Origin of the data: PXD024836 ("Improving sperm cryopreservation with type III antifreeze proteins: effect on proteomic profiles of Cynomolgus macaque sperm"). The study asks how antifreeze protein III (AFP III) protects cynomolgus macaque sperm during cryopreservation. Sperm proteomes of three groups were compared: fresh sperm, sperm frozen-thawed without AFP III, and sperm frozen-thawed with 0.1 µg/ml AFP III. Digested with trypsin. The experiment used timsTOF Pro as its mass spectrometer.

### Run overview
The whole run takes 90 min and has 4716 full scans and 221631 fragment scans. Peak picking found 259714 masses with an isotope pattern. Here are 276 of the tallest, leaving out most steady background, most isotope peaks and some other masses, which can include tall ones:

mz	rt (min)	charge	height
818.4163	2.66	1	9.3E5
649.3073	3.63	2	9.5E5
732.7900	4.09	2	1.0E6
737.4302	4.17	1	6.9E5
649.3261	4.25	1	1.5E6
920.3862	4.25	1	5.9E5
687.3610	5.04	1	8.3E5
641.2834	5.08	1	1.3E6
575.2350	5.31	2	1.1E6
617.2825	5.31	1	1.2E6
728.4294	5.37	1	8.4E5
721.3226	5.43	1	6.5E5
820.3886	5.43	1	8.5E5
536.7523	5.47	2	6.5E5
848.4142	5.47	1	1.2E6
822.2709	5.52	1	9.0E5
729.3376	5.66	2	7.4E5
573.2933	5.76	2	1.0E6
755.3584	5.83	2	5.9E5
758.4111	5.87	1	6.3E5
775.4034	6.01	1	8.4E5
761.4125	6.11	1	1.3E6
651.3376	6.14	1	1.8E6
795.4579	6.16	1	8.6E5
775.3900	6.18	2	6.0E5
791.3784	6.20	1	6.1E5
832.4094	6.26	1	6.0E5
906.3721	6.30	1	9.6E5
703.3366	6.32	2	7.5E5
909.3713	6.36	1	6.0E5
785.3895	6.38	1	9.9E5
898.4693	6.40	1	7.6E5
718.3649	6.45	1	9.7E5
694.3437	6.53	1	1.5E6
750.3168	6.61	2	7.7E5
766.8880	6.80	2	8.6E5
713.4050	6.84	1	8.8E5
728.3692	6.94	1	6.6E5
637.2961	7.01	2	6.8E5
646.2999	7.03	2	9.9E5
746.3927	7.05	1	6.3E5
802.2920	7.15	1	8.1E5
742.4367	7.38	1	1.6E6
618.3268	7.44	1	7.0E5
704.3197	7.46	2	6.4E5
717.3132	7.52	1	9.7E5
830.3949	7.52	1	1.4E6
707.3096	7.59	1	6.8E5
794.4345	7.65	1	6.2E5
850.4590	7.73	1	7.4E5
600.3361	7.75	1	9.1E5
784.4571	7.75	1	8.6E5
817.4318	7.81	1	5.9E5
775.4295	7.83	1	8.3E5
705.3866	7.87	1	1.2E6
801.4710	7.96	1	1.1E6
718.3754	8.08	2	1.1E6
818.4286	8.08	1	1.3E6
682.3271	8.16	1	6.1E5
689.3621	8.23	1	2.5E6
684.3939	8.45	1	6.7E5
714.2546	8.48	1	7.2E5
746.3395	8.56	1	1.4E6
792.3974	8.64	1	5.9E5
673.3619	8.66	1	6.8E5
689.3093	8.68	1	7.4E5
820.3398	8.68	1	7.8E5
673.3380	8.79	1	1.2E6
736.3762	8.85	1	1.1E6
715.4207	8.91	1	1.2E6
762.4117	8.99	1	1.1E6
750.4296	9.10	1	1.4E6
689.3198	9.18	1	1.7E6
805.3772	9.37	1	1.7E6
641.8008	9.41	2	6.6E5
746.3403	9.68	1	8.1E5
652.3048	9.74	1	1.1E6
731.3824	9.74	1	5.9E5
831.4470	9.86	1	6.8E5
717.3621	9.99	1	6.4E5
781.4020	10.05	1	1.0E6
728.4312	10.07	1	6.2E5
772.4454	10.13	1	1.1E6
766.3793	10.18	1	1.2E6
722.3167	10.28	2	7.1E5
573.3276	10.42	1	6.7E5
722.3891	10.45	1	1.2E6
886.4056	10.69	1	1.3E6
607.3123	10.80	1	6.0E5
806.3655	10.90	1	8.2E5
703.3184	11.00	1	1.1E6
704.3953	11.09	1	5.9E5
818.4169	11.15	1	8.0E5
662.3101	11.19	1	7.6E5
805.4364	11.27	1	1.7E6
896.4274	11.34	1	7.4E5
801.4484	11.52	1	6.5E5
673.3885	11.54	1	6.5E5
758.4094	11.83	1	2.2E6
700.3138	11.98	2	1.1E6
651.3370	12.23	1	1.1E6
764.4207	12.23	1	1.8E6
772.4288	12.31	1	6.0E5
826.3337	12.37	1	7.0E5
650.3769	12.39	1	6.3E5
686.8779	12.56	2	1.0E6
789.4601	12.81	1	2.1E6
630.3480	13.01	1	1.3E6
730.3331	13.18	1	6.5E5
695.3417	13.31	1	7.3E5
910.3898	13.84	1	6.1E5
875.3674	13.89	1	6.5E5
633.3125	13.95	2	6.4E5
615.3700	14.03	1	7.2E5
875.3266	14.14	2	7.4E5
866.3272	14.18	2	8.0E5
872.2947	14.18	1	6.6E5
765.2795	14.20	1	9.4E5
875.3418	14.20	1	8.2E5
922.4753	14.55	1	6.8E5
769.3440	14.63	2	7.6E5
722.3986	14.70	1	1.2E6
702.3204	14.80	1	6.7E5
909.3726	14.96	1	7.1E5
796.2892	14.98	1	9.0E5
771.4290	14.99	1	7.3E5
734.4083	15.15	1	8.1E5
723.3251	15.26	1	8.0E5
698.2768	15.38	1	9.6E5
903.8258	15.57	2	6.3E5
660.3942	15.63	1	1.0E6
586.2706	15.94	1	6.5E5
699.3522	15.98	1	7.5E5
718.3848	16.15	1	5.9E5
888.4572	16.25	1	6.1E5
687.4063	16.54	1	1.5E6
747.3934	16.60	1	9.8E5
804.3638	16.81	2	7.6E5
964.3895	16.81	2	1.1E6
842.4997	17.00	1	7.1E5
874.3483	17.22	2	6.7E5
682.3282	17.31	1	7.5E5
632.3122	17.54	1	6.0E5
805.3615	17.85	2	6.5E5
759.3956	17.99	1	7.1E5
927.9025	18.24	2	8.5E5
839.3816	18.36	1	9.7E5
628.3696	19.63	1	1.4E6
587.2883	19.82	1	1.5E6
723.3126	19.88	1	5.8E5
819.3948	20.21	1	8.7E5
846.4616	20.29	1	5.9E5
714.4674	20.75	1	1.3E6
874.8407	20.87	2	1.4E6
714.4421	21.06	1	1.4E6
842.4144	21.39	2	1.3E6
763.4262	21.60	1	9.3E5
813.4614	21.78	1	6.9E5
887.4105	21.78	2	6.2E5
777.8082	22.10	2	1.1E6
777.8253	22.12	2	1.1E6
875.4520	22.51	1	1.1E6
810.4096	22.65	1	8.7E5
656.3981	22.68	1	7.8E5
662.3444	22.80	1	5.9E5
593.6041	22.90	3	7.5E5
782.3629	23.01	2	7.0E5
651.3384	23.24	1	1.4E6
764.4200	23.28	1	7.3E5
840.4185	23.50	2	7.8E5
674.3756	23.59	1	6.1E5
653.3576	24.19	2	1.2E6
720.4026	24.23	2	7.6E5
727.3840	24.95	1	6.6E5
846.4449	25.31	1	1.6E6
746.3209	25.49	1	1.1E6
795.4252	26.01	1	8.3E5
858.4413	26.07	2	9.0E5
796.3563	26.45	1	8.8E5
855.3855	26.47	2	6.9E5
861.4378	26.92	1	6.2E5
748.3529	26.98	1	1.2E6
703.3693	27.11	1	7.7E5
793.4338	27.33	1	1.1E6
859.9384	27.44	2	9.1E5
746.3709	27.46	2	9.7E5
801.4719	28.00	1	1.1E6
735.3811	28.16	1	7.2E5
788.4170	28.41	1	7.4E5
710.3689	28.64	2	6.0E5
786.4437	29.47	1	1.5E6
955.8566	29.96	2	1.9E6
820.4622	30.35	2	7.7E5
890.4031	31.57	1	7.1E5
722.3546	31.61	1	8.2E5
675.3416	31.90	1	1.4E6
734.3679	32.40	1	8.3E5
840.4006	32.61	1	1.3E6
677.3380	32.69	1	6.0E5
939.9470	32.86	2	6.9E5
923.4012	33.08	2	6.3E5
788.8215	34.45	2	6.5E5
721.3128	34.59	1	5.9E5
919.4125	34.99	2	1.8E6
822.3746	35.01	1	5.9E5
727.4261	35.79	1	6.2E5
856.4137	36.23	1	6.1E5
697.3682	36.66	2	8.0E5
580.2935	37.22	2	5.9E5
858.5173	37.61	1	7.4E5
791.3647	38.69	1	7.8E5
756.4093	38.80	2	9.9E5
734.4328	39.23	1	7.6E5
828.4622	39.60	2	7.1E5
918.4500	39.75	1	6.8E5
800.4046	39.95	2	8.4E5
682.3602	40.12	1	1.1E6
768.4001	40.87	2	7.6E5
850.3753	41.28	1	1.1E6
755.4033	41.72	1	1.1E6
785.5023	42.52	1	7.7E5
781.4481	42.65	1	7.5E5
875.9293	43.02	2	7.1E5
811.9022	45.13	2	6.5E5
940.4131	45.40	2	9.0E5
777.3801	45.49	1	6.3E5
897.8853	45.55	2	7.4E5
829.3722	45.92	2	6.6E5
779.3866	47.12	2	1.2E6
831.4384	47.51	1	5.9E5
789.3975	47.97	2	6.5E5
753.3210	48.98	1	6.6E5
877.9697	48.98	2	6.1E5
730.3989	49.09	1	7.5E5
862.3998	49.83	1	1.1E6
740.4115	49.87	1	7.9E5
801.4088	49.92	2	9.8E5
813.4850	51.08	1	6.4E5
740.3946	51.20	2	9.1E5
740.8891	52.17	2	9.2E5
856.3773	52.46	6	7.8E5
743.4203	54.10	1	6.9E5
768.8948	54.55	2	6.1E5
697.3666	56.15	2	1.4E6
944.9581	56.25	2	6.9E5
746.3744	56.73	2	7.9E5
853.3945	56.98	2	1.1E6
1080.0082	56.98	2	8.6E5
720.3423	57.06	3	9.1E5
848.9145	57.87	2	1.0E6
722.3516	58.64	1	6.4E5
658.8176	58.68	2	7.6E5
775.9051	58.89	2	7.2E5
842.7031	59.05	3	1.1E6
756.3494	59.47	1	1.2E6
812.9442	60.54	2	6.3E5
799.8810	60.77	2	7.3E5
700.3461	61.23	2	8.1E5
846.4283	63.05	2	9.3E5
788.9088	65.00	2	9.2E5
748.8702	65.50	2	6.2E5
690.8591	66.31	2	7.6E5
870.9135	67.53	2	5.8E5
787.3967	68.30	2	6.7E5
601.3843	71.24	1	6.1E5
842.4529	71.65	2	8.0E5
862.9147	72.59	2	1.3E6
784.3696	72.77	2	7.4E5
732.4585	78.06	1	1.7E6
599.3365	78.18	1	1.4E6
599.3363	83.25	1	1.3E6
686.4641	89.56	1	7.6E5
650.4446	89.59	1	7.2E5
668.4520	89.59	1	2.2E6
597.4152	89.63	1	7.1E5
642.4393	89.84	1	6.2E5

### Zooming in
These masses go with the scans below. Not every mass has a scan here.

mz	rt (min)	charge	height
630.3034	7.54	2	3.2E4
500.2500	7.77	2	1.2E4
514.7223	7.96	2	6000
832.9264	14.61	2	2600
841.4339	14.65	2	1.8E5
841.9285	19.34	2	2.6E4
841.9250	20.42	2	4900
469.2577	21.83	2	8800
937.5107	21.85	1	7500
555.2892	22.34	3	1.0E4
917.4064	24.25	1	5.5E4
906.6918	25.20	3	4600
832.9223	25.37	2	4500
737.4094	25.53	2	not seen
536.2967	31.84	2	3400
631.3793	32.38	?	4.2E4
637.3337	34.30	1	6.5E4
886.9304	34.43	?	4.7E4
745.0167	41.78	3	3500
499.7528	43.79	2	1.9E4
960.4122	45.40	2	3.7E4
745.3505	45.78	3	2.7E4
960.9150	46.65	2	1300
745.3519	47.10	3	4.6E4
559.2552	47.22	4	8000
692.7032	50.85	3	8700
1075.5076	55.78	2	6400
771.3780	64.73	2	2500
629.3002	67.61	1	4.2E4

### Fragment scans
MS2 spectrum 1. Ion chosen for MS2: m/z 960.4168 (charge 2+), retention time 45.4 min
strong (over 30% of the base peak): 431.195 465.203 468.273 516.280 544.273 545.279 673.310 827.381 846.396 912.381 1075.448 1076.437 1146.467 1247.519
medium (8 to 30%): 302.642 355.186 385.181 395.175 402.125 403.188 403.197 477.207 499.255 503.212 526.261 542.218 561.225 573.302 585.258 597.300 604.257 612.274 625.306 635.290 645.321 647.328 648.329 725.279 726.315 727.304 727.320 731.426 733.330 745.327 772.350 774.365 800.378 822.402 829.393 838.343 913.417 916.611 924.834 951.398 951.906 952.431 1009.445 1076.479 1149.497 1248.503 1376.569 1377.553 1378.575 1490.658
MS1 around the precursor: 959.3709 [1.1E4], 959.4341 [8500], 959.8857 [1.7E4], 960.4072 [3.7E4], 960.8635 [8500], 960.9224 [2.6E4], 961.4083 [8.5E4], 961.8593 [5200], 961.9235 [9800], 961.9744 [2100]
Proposed sequence: LGEMIETAYGENFAC[Carbamidomethyl]SK, probability 99%
Peak identities:
- 516.280: a5
- 912.381: y8
- 431.195: b4
- 1075.448: y9
- 465.203: y4
- 673.310: b6
- 1247.519: y11
- 1146.467: y10
- 827.381: b8-H2O
- 544.273: b5
- 774.365: b7
- 645.321: a6
- 403.197: a4
- 1376.569: y12
- 951.906: precursor-NH3(2+)
- 726.315: y6
- 612.274: y5
- 951.398: precursor-H2O(2+)
- 526.261: b5-H2O
- 503.212: int EMIE
- 838.343: y7-NH3
- 745.327: y13(2+)

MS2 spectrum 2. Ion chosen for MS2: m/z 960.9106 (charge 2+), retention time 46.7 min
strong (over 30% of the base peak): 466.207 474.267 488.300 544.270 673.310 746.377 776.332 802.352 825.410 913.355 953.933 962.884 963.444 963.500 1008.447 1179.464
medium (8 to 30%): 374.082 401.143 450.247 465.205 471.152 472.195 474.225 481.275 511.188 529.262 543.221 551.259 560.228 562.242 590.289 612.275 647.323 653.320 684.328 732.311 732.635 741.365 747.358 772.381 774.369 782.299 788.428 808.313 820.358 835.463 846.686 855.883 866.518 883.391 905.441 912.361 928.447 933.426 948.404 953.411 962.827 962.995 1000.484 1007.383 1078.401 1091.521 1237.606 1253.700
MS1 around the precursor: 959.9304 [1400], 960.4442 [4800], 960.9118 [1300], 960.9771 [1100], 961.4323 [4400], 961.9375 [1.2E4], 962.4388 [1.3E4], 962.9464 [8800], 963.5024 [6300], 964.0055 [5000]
Proposed sequence: LGEMIETAYGEN[Deamidated]FAC[Carbamidomethyl]SK, probability 40%
Peak identities:
- 544.270: b5
- 913.355: y8
- 673.310: b6
- 1008.447: b9
- 465.205: y4
- 612.275: y5

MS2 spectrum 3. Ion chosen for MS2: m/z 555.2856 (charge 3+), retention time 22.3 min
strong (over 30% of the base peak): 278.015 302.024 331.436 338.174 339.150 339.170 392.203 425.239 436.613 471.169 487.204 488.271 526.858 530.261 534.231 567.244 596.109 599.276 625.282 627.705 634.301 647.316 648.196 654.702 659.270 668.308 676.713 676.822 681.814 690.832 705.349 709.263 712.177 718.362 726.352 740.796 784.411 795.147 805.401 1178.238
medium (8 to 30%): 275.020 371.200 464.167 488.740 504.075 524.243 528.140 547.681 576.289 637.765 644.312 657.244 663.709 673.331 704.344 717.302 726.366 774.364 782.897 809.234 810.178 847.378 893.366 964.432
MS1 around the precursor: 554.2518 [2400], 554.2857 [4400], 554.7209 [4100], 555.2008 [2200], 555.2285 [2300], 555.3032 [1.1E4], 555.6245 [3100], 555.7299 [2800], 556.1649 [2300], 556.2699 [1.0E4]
Proposed sequence: VIVS[Dehydrated]NHNLTDTVQNK, probability 20%; or VIVSNHNLT[Dehydrated]DTVQNK, probability 5%
Same sequence; the site is what is uncertain.
Peak identities, assuming the first:
- 676.822: y12(2+)
- 668.308: y12-NH3(2+)
- 805.401: y7
- 488.271: y4
- 782.897: y14(2+)
- 371.200: y3-H2O
- 704.344: y6
- 576.289: y10-H2O(2+)
- 726.366: y13(2+)

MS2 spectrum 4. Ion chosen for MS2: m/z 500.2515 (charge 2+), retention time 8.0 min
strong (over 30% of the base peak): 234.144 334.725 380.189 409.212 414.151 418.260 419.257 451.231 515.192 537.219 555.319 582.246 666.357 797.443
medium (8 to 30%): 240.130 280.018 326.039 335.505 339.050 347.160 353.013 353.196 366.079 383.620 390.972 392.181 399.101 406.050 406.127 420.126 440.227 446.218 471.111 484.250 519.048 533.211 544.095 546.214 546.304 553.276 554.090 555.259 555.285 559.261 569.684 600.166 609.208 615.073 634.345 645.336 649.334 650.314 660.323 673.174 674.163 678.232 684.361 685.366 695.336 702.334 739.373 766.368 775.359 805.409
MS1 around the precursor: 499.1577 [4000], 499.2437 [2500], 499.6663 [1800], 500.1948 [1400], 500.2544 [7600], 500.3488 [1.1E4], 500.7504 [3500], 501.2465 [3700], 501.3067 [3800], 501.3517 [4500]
Proposed sequence: DSLEHLASK, probability 99%
Peak identities:
- 582.246: b5
- 555.319: y5
- 380.189: int LEH
- 797.443: y7
- 409.212: int HLAS
- 666.357: y6-H2O
- 418.260: y4
- 234.144: y2
- 695.336: b6
- 684.361: y6
- 766.368: b7

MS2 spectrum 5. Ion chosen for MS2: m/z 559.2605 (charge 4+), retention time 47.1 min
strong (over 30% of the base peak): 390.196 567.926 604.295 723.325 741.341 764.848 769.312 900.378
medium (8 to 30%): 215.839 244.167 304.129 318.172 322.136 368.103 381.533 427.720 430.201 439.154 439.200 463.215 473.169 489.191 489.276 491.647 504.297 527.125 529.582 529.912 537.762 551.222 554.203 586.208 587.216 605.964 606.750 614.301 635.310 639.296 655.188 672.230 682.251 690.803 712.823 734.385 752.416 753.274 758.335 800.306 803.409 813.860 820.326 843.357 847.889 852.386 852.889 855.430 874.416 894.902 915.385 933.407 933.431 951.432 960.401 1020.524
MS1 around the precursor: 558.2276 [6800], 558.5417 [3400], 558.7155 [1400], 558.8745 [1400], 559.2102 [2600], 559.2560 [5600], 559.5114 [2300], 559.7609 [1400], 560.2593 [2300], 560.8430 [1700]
Proposed sequence: VAYSLN[Deamidated]GHEFNFIHDVNEK, probability 45%; or VAYSLNGHEFN[Deamidated]FIHDVNEK, probability 5%
Same sequence; the site is what is uncertain.
Peak identities, assuming the first:
- 741.341: y6
- 390.196: y3
- 604.295: y5
- 764.848: y12(2+)
- 723.325: y6-H2O
- 489.276: y4
- 427.720: y7(2+)
- 690.803: b12(2+)

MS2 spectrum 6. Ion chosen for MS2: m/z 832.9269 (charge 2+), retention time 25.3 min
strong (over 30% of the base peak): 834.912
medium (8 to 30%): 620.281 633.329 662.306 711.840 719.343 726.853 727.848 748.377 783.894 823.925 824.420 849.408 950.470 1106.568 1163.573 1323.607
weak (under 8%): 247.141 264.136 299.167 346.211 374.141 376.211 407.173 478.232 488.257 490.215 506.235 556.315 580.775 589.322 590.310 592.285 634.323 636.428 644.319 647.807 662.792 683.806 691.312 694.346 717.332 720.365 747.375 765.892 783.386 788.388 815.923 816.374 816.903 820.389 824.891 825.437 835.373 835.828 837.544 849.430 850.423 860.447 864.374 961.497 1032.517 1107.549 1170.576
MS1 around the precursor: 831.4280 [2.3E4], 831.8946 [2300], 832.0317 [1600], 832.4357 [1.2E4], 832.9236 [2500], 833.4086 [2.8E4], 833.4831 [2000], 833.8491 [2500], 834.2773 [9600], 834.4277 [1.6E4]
Proposed sequence: VIVSN[Ammonia-loss]HNLTDTVQNK, probability 70%
Peak identities:
- 824.420: precursor-NH3(2+)
- 823.925: precursor-H2O(2+)
- 726.853: y13(2+)
- 633.329: b6
- 783.894: y14(2+)+i
- 961.497: b9
- 589.322: y5
- 783.386: y14(2+)
- 747.375: b7
- 860.447: b8
- 1032.517: y9
- 580.775: b11-NH3(2+)
- 694.346: b13-NH3(2+)

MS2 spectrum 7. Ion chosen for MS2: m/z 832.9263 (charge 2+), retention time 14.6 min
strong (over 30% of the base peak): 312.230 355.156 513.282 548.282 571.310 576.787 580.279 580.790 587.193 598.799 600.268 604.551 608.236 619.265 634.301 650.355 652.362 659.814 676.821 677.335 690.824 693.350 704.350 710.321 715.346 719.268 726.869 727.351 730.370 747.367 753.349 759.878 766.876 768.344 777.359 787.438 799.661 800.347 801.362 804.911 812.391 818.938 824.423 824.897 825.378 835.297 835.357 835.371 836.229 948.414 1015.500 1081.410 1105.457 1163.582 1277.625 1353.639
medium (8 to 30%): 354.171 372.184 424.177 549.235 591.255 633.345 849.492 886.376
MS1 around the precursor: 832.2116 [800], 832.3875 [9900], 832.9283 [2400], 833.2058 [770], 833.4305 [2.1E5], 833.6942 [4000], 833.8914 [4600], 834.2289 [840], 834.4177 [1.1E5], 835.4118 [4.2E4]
Proposed sequence: VIVSNHN[Ammonia-loss]LTDTVQNK, probability 35%; or VIVSNHNLTDTVQN[Ammonia-loss]K, probability 5%
Same sequence; the site is what is uncertain.
Peak identities, assuming the first:
- 824.423: precursor-NH3(2+)
- 704.350: y6
- 580.790: b11-NH3(2+)
- 312.230: b3
- 576.787: y10(2+)
- 759.878: b14(2+)
- 726.869: y13(2+)
- 1015.500: y9
- 650.355: b6
- 747.367: b7
- 677.335: y12(2+)
- 1353.639: y12
- 571.310: y5-H2O
- 633.345: b6-NH3
- 372.184: y3-NH3

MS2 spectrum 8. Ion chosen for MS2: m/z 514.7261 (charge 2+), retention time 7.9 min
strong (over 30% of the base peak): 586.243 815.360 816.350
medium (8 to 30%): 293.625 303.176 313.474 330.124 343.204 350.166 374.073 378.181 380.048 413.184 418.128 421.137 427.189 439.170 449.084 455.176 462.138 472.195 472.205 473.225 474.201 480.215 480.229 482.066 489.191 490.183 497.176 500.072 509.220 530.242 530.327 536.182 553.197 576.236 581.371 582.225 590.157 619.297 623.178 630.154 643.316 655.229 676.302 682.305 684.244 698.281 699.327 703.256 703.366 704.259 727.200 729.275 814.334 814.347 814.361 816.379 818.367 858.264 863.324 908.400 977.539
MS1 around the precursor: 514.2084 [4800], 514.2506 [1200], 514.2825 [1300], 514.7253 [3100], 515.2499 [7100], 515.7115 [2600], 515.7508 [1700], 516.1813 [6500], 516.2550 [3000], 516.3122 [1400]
Proposed sequence: DVDLNHC[Carbamidomethyl]R, probability 95%
Peak identities:
- 586.243: y4
- 293.625: y4(2+)
- 350.166: y5(2+)
- 682.305: y5-NH3
- 472.205: y3
- 480.215: int DLNH
- 699.327: y5
- 330.124: b3
- 814.361: y6
- 676.302: b6-H2O
- 455.176: y3-NH3

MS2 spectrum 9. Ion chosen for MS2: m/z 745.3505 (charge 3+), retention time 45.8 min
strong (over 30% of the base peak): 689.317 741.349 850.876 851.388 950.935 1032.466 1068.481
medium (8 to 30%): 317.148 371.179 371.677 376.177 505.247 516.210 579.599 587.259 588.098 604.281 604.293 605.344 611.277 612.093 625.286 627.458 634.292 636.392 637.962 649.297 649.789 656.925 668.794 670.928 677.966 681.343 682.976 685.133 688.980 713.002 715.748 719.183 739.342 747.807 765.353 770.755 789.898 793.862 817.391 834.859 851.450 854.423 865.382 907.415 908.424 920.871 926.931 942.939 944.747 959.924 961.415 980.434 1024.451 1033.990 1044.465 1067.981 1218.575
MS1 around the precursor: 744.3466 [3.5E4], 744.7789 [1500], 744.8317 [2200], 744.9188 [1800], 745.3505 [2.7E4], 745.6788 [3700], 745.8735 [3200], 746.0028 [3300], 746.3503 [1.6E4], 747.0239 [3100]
Proposed sequence: VAYSLNGHEFN[Deamidated]FIHDVNEK, probability 65%; or VAYSLN[Deamidated]GHEFNFIHDVNEK, probability 20%
Same sequence; the site is what is uncertain.
Peak identities, assuming the first:
- 1032.466: y17(2+)
- 950.935: y16(2+)
- 741.349: y6
- 850.876: y14(2+)
- 1068.481: y18(2+)+i
- 634.292: y16(3+)
- 739.342: precursor-H2O(3+)
- 1067.981: y18(2+)
- 604.293: y5
- 765.353: y12(2+)
- 854.423: y7
- 793.862: y13(2+)
- 371.179: y6(2+)
- 587.259: y5-NH3
- 907.415: y15(2+)
- 1044.465: b18(2+)

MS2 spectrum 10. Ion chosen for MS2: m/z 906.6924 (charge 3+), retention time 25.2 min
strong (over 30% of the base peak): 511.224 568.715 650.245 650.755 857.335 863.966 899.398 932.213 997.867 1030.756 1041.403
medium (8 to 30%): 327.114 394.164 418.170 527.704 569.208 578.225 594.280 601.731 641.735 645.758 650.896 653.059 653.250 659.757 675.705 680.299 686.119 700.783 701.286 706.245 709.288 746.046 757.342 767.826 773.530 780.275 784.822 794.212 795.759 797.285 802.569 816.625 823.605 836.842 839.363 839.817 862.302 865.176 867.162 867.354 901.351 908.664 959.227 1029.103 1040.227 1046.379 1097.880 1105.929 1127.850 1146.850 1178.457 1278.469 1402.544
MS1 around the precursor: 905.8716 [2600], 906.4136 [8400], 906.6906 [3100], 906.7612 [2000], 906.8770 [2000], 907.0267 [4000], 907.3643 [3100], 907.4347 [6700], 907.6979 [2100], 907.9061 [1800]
Proposed sequence: C[Carbamidomethyl]GHPTEDQQTYVTC[Carbamidomethyl]SDDNVFC[Carbamidomethyl]GK, probability 50%
Peak identities:
- 650.245: b11-H2O(2+)
- 511.224: y4
- 568.715: b10-H2O(2+)
- 997.867: b17(2+)
- 701.286: y12(2+)
- 797.285: b7
- 839.363: y7
- 569.208: b10-NH3(2+)
- 1046.379: b18-NH3(2+)

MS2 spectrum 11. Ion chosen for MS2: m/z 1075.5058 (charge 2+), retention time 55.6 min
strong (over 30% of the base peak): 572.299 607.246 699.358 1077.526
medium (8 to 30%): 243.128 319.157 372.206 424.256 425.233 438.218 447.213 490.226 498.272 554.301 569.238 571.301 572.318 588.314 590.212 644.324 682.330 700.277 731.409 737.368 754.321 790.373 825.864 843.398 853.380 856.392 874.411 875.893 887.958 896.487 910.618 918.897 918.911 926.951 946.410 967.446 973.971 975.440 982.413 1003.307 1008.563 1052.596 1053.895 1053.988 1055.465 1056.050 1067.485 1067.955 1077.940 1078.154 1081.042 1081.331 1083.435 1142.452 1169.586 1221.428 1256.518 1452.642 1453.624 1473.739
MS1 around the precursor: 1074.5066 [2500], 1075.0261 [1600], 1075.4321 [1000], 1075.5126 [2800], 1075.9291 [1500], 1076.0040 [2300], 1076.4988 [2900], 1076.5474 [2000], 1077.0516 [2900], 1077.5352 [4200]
Proposed sequence: TVIEQQPVLC[Carbamidomethyl]EVFC[Carbamidomethyl]R[Deamidated]DR, probability 20%; or TVIEQQPVLC[Carbamidomethyl]EVFC[Carbamidomethyl]RDR[Deamidated], probability 15%
Same sequence; the site is what is uncertain.
Peak identities, assuming the first:
- 699.358: b6
- 607.246: y4
- 975.440: y15(2+)
- 571.301: b5
- 853.380: y6
- 754.321: y5
- 790.373: y12(2+)
- 425.233: b4-H2O
- 918.911: y14(2+)
- 1008.563: b9
- 682.330: b6-NH3
- 1142.452: y8

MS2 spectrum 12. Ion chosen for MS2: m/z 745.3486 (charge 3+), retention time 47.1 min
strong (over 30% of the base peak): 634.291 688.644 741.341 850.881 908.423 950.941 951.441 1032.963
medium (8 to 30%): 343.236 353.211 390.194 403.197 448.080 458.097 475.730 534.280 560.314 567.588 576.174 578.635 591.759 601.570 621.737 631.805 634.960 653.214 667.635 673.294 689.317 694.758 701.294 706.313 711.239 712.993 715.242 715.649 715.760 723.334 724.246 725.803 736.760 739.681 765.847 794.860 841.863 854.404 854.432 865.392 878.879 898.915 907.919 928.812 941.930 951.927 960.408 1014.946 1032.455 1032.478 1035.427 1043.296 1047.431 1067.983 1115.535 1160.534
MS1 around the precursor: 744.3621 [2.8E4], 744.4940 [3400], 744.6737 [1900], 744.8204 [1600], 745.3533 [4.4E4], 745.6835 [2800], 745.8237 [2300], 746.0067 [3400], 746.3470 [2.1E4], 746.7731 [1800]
Proposed sequence: VAYSLN[Deamidated]GHEFNFIHDVNEK, probability 90%
Peak identities:
- 850.881: y14(2+)
- 741.341: y6
- 951.441: y16(2+)+i
- 950.941: y16(2+)
- 688.644: y17(3+)
- 634.291: y16(3+)
- 689.317: b7-NH3
- 1067.983: y18(2+)
- 739.681: precursor-NH3(3+)
- 841.863: y14-H2O(2+)
- 898.915: y15-NH3(2+)
- 403.197: b4-H2O
- 1032.478: y17(2+)
- 941.930: y16-H2O(2+)
- 534.280: b5
- 854.432: y7
- 1115.535: y9
- 723.334: y6-H2O
- 390.194: y3
- 631.805: y10(2+)

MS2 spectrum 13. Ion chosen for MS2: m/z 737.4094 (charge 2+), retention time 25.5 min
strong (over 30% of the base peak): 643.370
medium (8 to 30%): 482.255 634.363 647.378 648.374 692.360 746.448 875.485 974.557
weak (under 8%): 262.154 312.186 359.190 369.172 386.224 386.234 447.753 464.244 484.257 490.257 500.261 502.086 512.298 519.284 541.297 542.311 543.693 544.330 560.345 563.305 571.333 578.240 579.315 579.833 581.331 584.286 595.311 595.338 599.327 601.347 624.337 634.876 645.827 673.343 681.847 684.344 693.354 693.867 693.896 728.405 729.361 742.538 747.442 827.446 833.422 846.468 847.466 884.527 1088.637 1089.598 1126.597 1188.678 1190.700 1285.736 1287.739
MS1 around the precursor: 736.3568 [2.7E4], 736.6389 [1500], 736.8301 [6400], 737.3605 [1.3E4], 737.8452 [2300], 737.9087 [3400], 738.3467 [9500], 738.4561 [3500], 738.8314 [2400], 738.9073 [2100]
Proposed sequence: STPTLVEVSRSLGK, probability 99%
Peak identities:
- 643.370: y12(2+)
- 974.557: y9
- 875.485: y8
- 482.255: b5-H2O
- 647.378: y6
- 746.448: y7
- 634.363: y12-H2O(2+)
- 386.234: y4-H2O
- 693.896: y13(2+)
- 728.405: precursor-H2O(2+)
- 369.172: b4-H2O
- 579.315: b11(2+)
- 1285.736: y12
- 599.327: b6
- 560.345: y5
- 581.331: b6-H2O
- 1188.678: y11
- 827.446: b8
- 544.330: y10(2+)
- 500.261: b5

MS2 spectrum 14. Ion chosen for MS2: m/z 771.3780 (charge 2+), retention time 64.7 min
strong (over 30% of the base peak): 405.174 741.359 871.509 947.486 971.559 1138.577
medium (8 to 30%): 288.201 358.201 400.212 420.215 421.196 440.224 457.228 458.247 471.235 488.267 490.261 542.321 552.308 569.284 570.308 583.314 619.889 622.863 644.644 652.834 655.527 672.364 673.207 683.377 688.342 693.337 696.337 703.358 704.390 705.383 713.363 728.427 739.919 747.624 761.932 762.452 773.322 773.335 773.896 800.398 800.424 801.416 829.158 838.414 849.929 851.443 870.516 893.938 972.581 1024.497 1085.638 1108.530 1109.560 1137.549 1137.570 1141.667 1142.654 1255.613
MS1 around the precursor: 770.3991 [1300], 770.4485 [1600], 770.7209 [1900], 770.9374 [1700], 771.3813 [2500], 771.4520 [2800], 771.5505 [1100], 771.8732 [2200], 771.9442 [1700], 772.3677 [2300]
Proposed sequence: SAQFGLHPWLPSAM, probability 80%
Peak identities:
- 405.174: y4
- 741.359: b7
- 1137.570: b10
- 713.363: a7
- 421.196: int HPW
- 1255.613: y11
- 838.414: b8
- 569.284: b10(2+)

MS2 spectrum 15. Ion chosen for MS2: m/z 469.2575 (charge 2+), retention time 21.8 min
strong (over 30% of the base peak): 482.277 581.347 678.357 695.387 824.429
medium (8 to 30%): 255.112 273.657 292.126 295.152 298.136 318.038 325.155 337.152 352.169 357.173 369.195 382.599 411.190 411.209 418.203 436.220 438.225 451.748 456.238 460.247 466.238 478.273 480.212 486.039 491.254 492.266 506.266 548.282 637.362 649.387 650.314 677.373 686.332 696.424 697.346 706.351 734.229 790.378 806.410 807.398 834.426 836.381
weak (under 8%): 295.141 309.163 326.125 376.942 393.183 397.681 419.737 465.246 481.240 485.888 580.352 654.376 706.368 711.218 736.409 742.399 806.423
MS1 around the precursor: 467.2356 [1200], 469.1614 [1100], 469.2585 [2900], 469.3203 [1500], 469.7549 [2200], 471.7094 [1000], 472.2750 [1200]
Proposed sequence: LENVIGHR, probability 99%
Peak identities:
- 695.387: y6
- 482.277: y4
- 581.347: y5
- 678.357: y6-NH3
- 824.429: y7
- 352.169: y3-NH3
- 369.195: y3
- 357.173: b3
- 807.398: y7-NH3
- 456.238: b4
- 806.423: y7-H2O

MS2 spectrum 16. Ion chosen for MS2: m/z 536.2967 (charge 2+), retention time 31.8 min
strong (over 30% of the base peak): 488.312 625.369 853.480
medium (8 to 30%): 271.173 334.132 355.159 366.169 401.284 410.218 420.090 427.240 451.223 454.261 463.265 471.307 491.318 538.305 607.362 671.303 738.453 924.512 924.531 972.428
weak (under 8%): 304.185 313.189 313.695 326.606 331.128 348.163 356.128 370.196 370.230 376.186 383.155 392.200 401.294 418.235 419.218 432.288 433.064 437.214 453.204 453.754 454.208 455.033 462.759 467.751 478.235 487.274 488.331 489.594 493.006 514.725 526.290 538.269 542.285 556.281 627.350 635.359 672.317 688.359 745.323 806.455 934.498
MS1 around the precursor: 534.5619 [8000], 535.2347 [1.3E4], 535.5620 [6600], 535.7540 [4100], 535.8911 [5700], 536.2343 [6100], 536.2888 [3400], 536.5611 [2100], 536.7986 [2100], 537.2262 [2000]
Proposed sequence: FADLHSIIR, probability 99%
Peak identities:
- 625.369: y5
- 488.312: y4
- 853.480: y7
- 738.453: y6
- 924.512: y8
- 401.284: y3
- 334.132: b3
- 427.240: y7(2+)
- 607.362: y5-H2O
- 671.303: b6
- 271.173: y2-NH3
- 418.235: y7-H2O(2+)
- 313.189: y5(2+)
- 453.204: int DLHS
- 304.185: y5-H2O(2+)
- 462.759: y8(2+)
- 453.754: y8-H2O(2+)

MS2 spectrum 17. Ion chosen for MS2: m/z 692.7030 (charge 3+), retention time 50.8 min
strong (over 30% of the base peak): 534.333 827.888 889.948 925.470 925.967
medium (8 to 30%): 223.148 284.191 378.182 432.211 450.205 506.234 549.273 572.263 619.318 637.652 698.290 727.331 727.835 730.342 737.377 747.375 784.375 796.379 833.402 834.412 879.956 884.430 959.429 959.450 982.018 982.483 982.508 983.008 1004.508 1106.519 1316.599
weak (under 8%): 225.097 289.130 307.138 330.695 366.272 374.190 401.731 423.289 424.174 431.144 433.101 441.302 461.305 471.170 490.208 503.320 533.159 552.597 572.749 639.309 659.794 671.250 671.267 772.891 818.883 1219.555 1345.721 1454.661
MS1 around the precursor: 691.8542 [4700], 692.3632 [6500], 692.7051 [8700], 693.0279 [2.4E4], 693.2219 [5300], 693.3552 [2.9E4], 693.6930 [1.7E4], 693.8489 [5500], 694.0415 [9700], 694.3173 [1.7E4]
Proposed sequence: LLALVIHPEEDVQIQAC[Carbamidomethyl]K, probability 99%
Peak identities:
- 925.967: y16(2+)+i
- 925.470: y16(2+)
- 889.948: y15(2+)
- 506.234: y4
- 619.318: y5
- 1316.599: y11
- 833.402: y14(2+)
- 747.375: y6
- 730.342: y6-NH3
- 378.182: y3
- 982.018: y17(2+)
- 698.290: int PEEDVQ
- 727.331: y12(2+)
- 471.170: int PEED
- 1219.555: y10
- 289.130: y2-H2O
- 307.138: y2
- 374.190: y6(2+)

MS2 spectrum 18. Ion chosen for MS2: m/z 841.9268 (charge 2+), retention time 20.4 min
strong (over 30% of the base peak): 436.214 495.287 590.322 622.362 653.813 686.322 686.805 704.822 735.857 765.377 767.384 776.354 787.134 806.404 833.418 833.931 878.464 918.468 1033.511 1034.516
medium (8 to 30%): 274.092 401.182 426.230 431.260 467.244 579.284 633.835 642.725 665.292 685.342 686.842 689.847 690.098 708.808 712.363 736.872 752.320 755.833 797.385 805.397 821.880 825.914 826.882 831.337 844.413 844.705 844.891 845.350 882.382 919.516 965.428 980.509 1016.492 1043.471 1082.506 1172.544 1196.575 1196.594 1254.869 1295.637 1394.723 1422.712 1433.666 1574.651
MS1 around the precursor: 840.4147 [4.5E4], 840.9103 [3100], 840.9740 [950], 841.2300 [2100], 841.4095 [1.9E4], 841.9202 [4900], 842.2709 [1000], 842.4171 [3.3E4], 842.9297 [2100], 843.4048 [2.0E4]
Proposed sequence: VIVSNHN[Deamidated]LTDTVQNK, probability 70%
Peak identities:
- 735.857: y13(2+)
- 686.322: y12(2+)
- 765.377: b7
- 878.464: b8
- 833.418: precursor-NH3(2+)
- 495.287: b5-H2O
- 1034.516: y9+i
- 1033.511: y9
- 805.397: y7
- 1394.723: a13
- 1422.712: b13

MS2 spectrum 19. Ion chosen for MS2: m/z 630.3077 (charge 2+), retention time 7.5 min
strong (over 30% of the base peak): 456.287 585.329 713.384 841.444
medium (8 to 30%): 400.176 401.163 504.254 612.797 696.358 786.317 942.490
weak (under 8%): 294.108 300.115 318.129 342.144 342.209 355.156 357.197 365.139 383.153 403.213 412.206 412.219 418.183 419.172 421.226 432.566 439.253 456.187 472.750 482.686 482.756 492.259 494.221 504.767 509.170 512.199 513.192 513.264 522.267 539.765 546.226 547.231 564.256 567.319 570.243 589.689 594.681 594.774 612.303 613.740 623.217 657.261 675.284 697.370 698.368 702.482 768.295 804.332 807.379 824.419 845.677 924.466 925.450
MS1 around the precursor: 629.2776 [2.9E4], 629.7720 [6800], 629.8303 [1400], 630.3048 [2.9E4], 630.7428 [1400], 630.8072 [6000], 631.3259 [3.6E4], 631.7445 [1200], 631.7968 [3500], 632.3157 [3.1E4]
Proposed sequence: ESTTQQEPALR, probability 99%
Peak identities:
- 456.287: y4
- 713.384: y6
- 585.329: y5
- 841.444: y7
- 942.490: y8
- 401.163: b4-H2O
- 786.317: b7-H2O
- 696.358: y6-NH3
- 824.419: y7-NH3
- 355.156: int QEP
- 522.267: y9(2+)
- 419.172: b4
- 547.231: b5
- 300.115: b3-H2O
- 675.284: b6
- 318.129: b3
- 357.197: y6(2+)
- 342.209: y3-NH3
- 567.319: y5-H2O
- 412.219: y7-H2O(2+)
- 513.264: y9-H2O(2+)
- 804.332: b7
- 421.226: y7(2+)

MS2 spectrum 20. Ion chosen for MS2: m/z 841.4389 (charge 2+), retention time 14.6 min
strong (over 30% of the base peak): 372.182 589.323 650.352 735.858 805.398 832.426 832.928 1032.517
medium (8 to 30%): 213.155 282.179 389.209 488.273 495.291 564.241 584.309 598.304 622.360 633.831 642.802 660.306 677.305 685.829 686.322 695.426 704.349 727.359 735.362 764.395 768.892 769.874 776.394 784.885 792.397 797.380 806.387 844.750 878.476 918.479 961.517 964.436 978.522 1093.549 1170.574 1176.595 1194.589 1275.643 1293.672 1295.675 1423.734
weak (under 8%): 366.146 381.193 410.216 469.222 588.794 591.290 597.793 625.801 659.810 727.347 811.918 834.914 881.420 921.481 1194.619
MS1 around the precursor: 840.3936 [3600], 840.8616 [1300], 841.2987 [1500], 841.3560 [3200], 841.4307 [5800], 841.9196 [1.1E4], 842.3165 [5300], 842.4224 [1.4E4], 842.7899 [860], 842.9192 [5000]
Proposed sequence: VIVSNHNLTDTVQNK, probability 99%
Peak identities:
- 832.928: precursor-NH3(2+)
- 589.323: y5
- 650.352: b6
- 1032.517: y9
- 805.398: y7
- 735.858: y13(2+)+i
- 372.182: y3-NH3
- 832.426: precursor-H2O(2+)
- 389.209: y3
- 764.395: b7
- 685.829: y12(2+)
- 918.479: y8
- 704.349: y6
- 1093.549: b10
- 735.362: y13(2+)
- 488.273: y4
- 677.305: y12-NH3(2+)
- 1293.672: b12
- 622.360: a6
- 978.522: b9
- 213.155: b2
- 1275.643: b12-H2O
- 495.291: b5-H2O
- 1176.595: b11-H2O
- 588.794: b11-H2O(2+)
- 366.146: int NHN
- 1194.619: b11
- 597.793: b11(2+)

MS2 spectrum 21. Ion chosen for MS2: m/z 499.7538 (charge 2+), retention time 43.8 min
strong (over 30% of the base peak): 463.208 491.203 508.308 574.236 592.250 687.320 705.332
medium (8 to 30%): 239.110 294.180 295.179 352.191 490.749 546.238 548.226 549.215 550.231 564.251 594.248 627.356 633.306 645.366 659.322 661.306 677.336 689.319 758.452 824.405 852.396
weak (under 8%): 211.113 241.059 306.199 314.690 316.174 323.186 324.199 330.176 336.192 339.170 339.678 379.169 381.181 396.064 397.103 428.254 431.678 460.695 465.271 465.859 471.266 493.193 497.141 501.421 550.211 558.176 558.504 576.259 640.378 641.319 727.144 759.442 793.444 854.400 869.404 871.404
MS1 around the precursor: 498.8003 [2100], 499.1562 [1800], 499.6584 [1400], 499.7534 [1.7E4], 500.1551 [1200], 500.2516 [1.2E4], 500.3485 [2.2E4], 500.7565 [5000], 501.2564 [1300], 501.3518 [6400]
Proposed sequence: C[Pyro-carbamidomethyl]PLHTIFK, probability 90%
Peak identities:
- 592.250: b5
- 574.236: b5-H2O
- 491.203: b4
- 463.208: a4
- 705.332: b6
- 687.320: b6-H2O
- 508.308: y4
- 645.366: y5
- 677.336: a6
- 564.251: a5
- 852.396: b7
- 294.180: y2
- 627.356: y5-H2O
- 824.405: a7
- 758.452: y6
- 239.110: int HT
- 490.749: precursor-H2O(2+)
- 323.186: y5(2+)
- 241.059: b2
- 428.254: y7(2+)

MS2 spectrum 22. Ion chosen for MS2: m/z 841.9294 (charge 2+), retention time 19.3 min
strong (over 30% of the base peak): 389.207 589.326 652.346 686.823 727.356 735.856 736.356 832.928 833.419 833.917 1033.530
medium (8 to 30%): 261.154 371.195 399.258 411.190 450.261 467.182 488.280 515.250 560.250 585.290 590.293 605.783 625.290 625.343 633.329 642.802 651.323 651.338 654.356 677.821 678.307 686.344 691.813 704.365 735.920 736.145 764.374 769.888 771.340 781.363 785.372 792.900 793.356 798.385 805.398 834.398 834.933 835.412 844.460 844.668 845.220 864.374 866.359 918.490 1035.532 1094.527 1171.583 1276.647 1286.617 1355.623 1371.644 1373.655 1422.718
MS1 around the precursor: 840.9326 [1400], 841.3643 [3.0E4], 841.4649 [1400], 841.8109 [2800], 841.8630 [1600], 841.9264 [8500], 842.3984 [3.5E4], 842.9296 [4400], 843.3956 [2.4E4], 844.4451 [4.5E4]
Compared with scan 20, this peptide measures about 0.98 Da heavier. The peaks in common include scan 20's y3, y4, y5, y6, y7 and y8. Moved by the same mass, divided by the ion's charge: that scan's b6 to 651.338, b10 to 1094.527, y13(2+) to 735.856.
Proposed sequence: VIVSN[Deamidated]HNLTDTVQNK, probability 98%
Peak identities:
- 833.917: precursor-NH3(2+)+i
- 736.356: y13(2+)+i
- 832.928: precursor-H2O(2+)
- 833.419: precursor-NH3(2+)
- 589.326: y5
- 735.856: y13(2+)
- 389.207: y3
- 727.356: y13-NH3(2+)
- 642.802: y11(2+)
- 585.290: y10(2+)
- 805.398: y7
- 704.365: y6
- 1094.527: b10
- 488.280: y4
- 651.338: b6
- 1371.644: y12
- 633.329: b6-H2O
- 261.154: y2
- 399.258: b4
- 686.344: y6-H2O
- 1276.647: b12-H2O
- 677.821: y12-NH3(2+)
- 1422.718: b13
- 918.490: y8

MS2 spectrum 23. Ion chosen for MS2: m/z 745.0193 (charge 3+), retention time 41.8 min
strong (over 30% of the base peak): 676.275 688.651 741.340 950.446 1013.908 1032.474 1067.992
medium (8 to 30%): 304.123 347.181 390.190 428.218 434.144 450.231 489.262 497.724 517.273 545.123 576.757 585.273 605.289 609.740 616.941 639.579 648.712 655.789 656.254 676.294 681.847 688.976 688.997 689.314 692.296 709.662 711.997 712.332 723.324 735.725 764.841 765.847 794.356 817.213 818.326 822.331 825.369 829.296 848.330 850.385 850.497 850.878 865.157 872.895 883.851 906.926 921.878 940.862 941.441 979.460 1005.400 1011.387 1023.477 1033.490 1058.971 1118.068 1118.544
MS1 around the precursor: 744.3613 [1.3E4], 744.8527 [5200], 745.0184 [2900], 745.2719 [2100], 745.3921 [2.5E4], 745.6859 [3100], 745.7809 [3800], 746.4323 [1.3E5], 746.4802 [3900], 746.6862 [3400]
Against scan 12, this peptide measures about 0.99 Da lighter. Recurring here: scan 12's y3 and y6. Moved by the same mass, divided by the ion's charge: that scan's y14(2+) to 850.385, y16(2+) to 950.446.
Proposed sequence: VAYSLNGHEFNFIHDVNEK, probability 90%
Peak identities:
- 741.340: y6
- 950.446: y16(2+)
- 712.332: y18(3+)+i
- 906.926: y15(2+)
- 1023.477: y17-NH3(2+)
- 872.895: b15(2+)
- 723.324: y6-H2O
- 979.460: b17(2+)
- 941.441: y16-H2O(2+)
- 489.262: y4
- 764.841: y12(2+)
- 1058.971: y18-NH3(2+)
- 825.369: b8-NH3
- 390.190: y3
- 850.385: y14(2+)
- 711.997: y18(3+)

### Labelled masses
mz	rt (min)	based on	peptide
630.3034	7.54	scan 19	ESTTQQEPALR
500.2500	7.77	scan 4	DSLEHLASK
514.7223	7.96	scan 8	DVDLNHC[Carbamidomethyl]R
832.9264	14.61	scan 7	VIVSNHN[Ammonia-loss]LTDTVQNK (only a guess)
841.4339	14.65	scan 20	VIVSNHNLTDTVQNK
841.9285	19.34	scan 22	VIVSN[Deamidated]HNLTDTVQNK
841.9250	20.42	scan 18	VIVSNHN[Deamidated]LTDTVQNK (uncertain)
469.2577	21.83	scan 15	LENVIGHR
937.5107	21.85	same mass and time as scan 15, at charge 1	LENVIGHR
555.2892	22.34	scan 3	VIVS[Dehydrated]NHNLTDTVQNK (only a guess)
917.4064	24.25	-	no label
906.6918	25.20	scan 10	C[Carbamidomethyl]GHPTEDQQTYVTC[Carbamidomethyl]SDDNVFC[Carbamidomethyl]GK (uncertain)
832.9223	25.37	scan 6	VIVSN[Ammonia-loss]HNLTDTVQNK (uncertain)
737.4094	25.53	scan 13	STPTLVEVSRSLGK
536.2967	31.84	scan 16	FADLHSIIR
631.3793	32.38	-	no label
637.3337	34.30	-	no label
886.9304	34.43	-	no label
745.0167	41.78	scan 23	VAYSLNGHEFNFIHDVNEK
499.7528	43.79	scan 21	C[Pyro-carbamidomethyl]PLHTIFK
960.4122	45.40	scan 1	LGEMIETAYGENFAC[Carbamidomethyl]SK
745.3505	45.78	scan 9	VAYSLNGHEFN[Deamidated]FIHDVNEK (site uncertain)
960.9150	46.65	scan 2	LGEMIETAYGEN[Deamidated]FAC[Carbamidomethyl]SK (only a guess)
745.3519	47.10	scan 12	VAYSLN[Deamidated]GHEFNFIHDVNEK
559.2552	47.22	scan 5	VAYSLN[Deamidated]GHEFNFIHDVNEK (only a guess)
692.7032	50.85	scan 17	LLALVIHPEEDVQIQAC[Carbamidomethyl]K
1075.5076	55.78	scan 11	TVIEQQPVLC[Carbamidomethyl]EVFC[Carbamidomethyl]R[Deamidated]DR (only a guess)
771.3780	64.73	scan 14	SAQFGLHPWLPSAM (uncertain)
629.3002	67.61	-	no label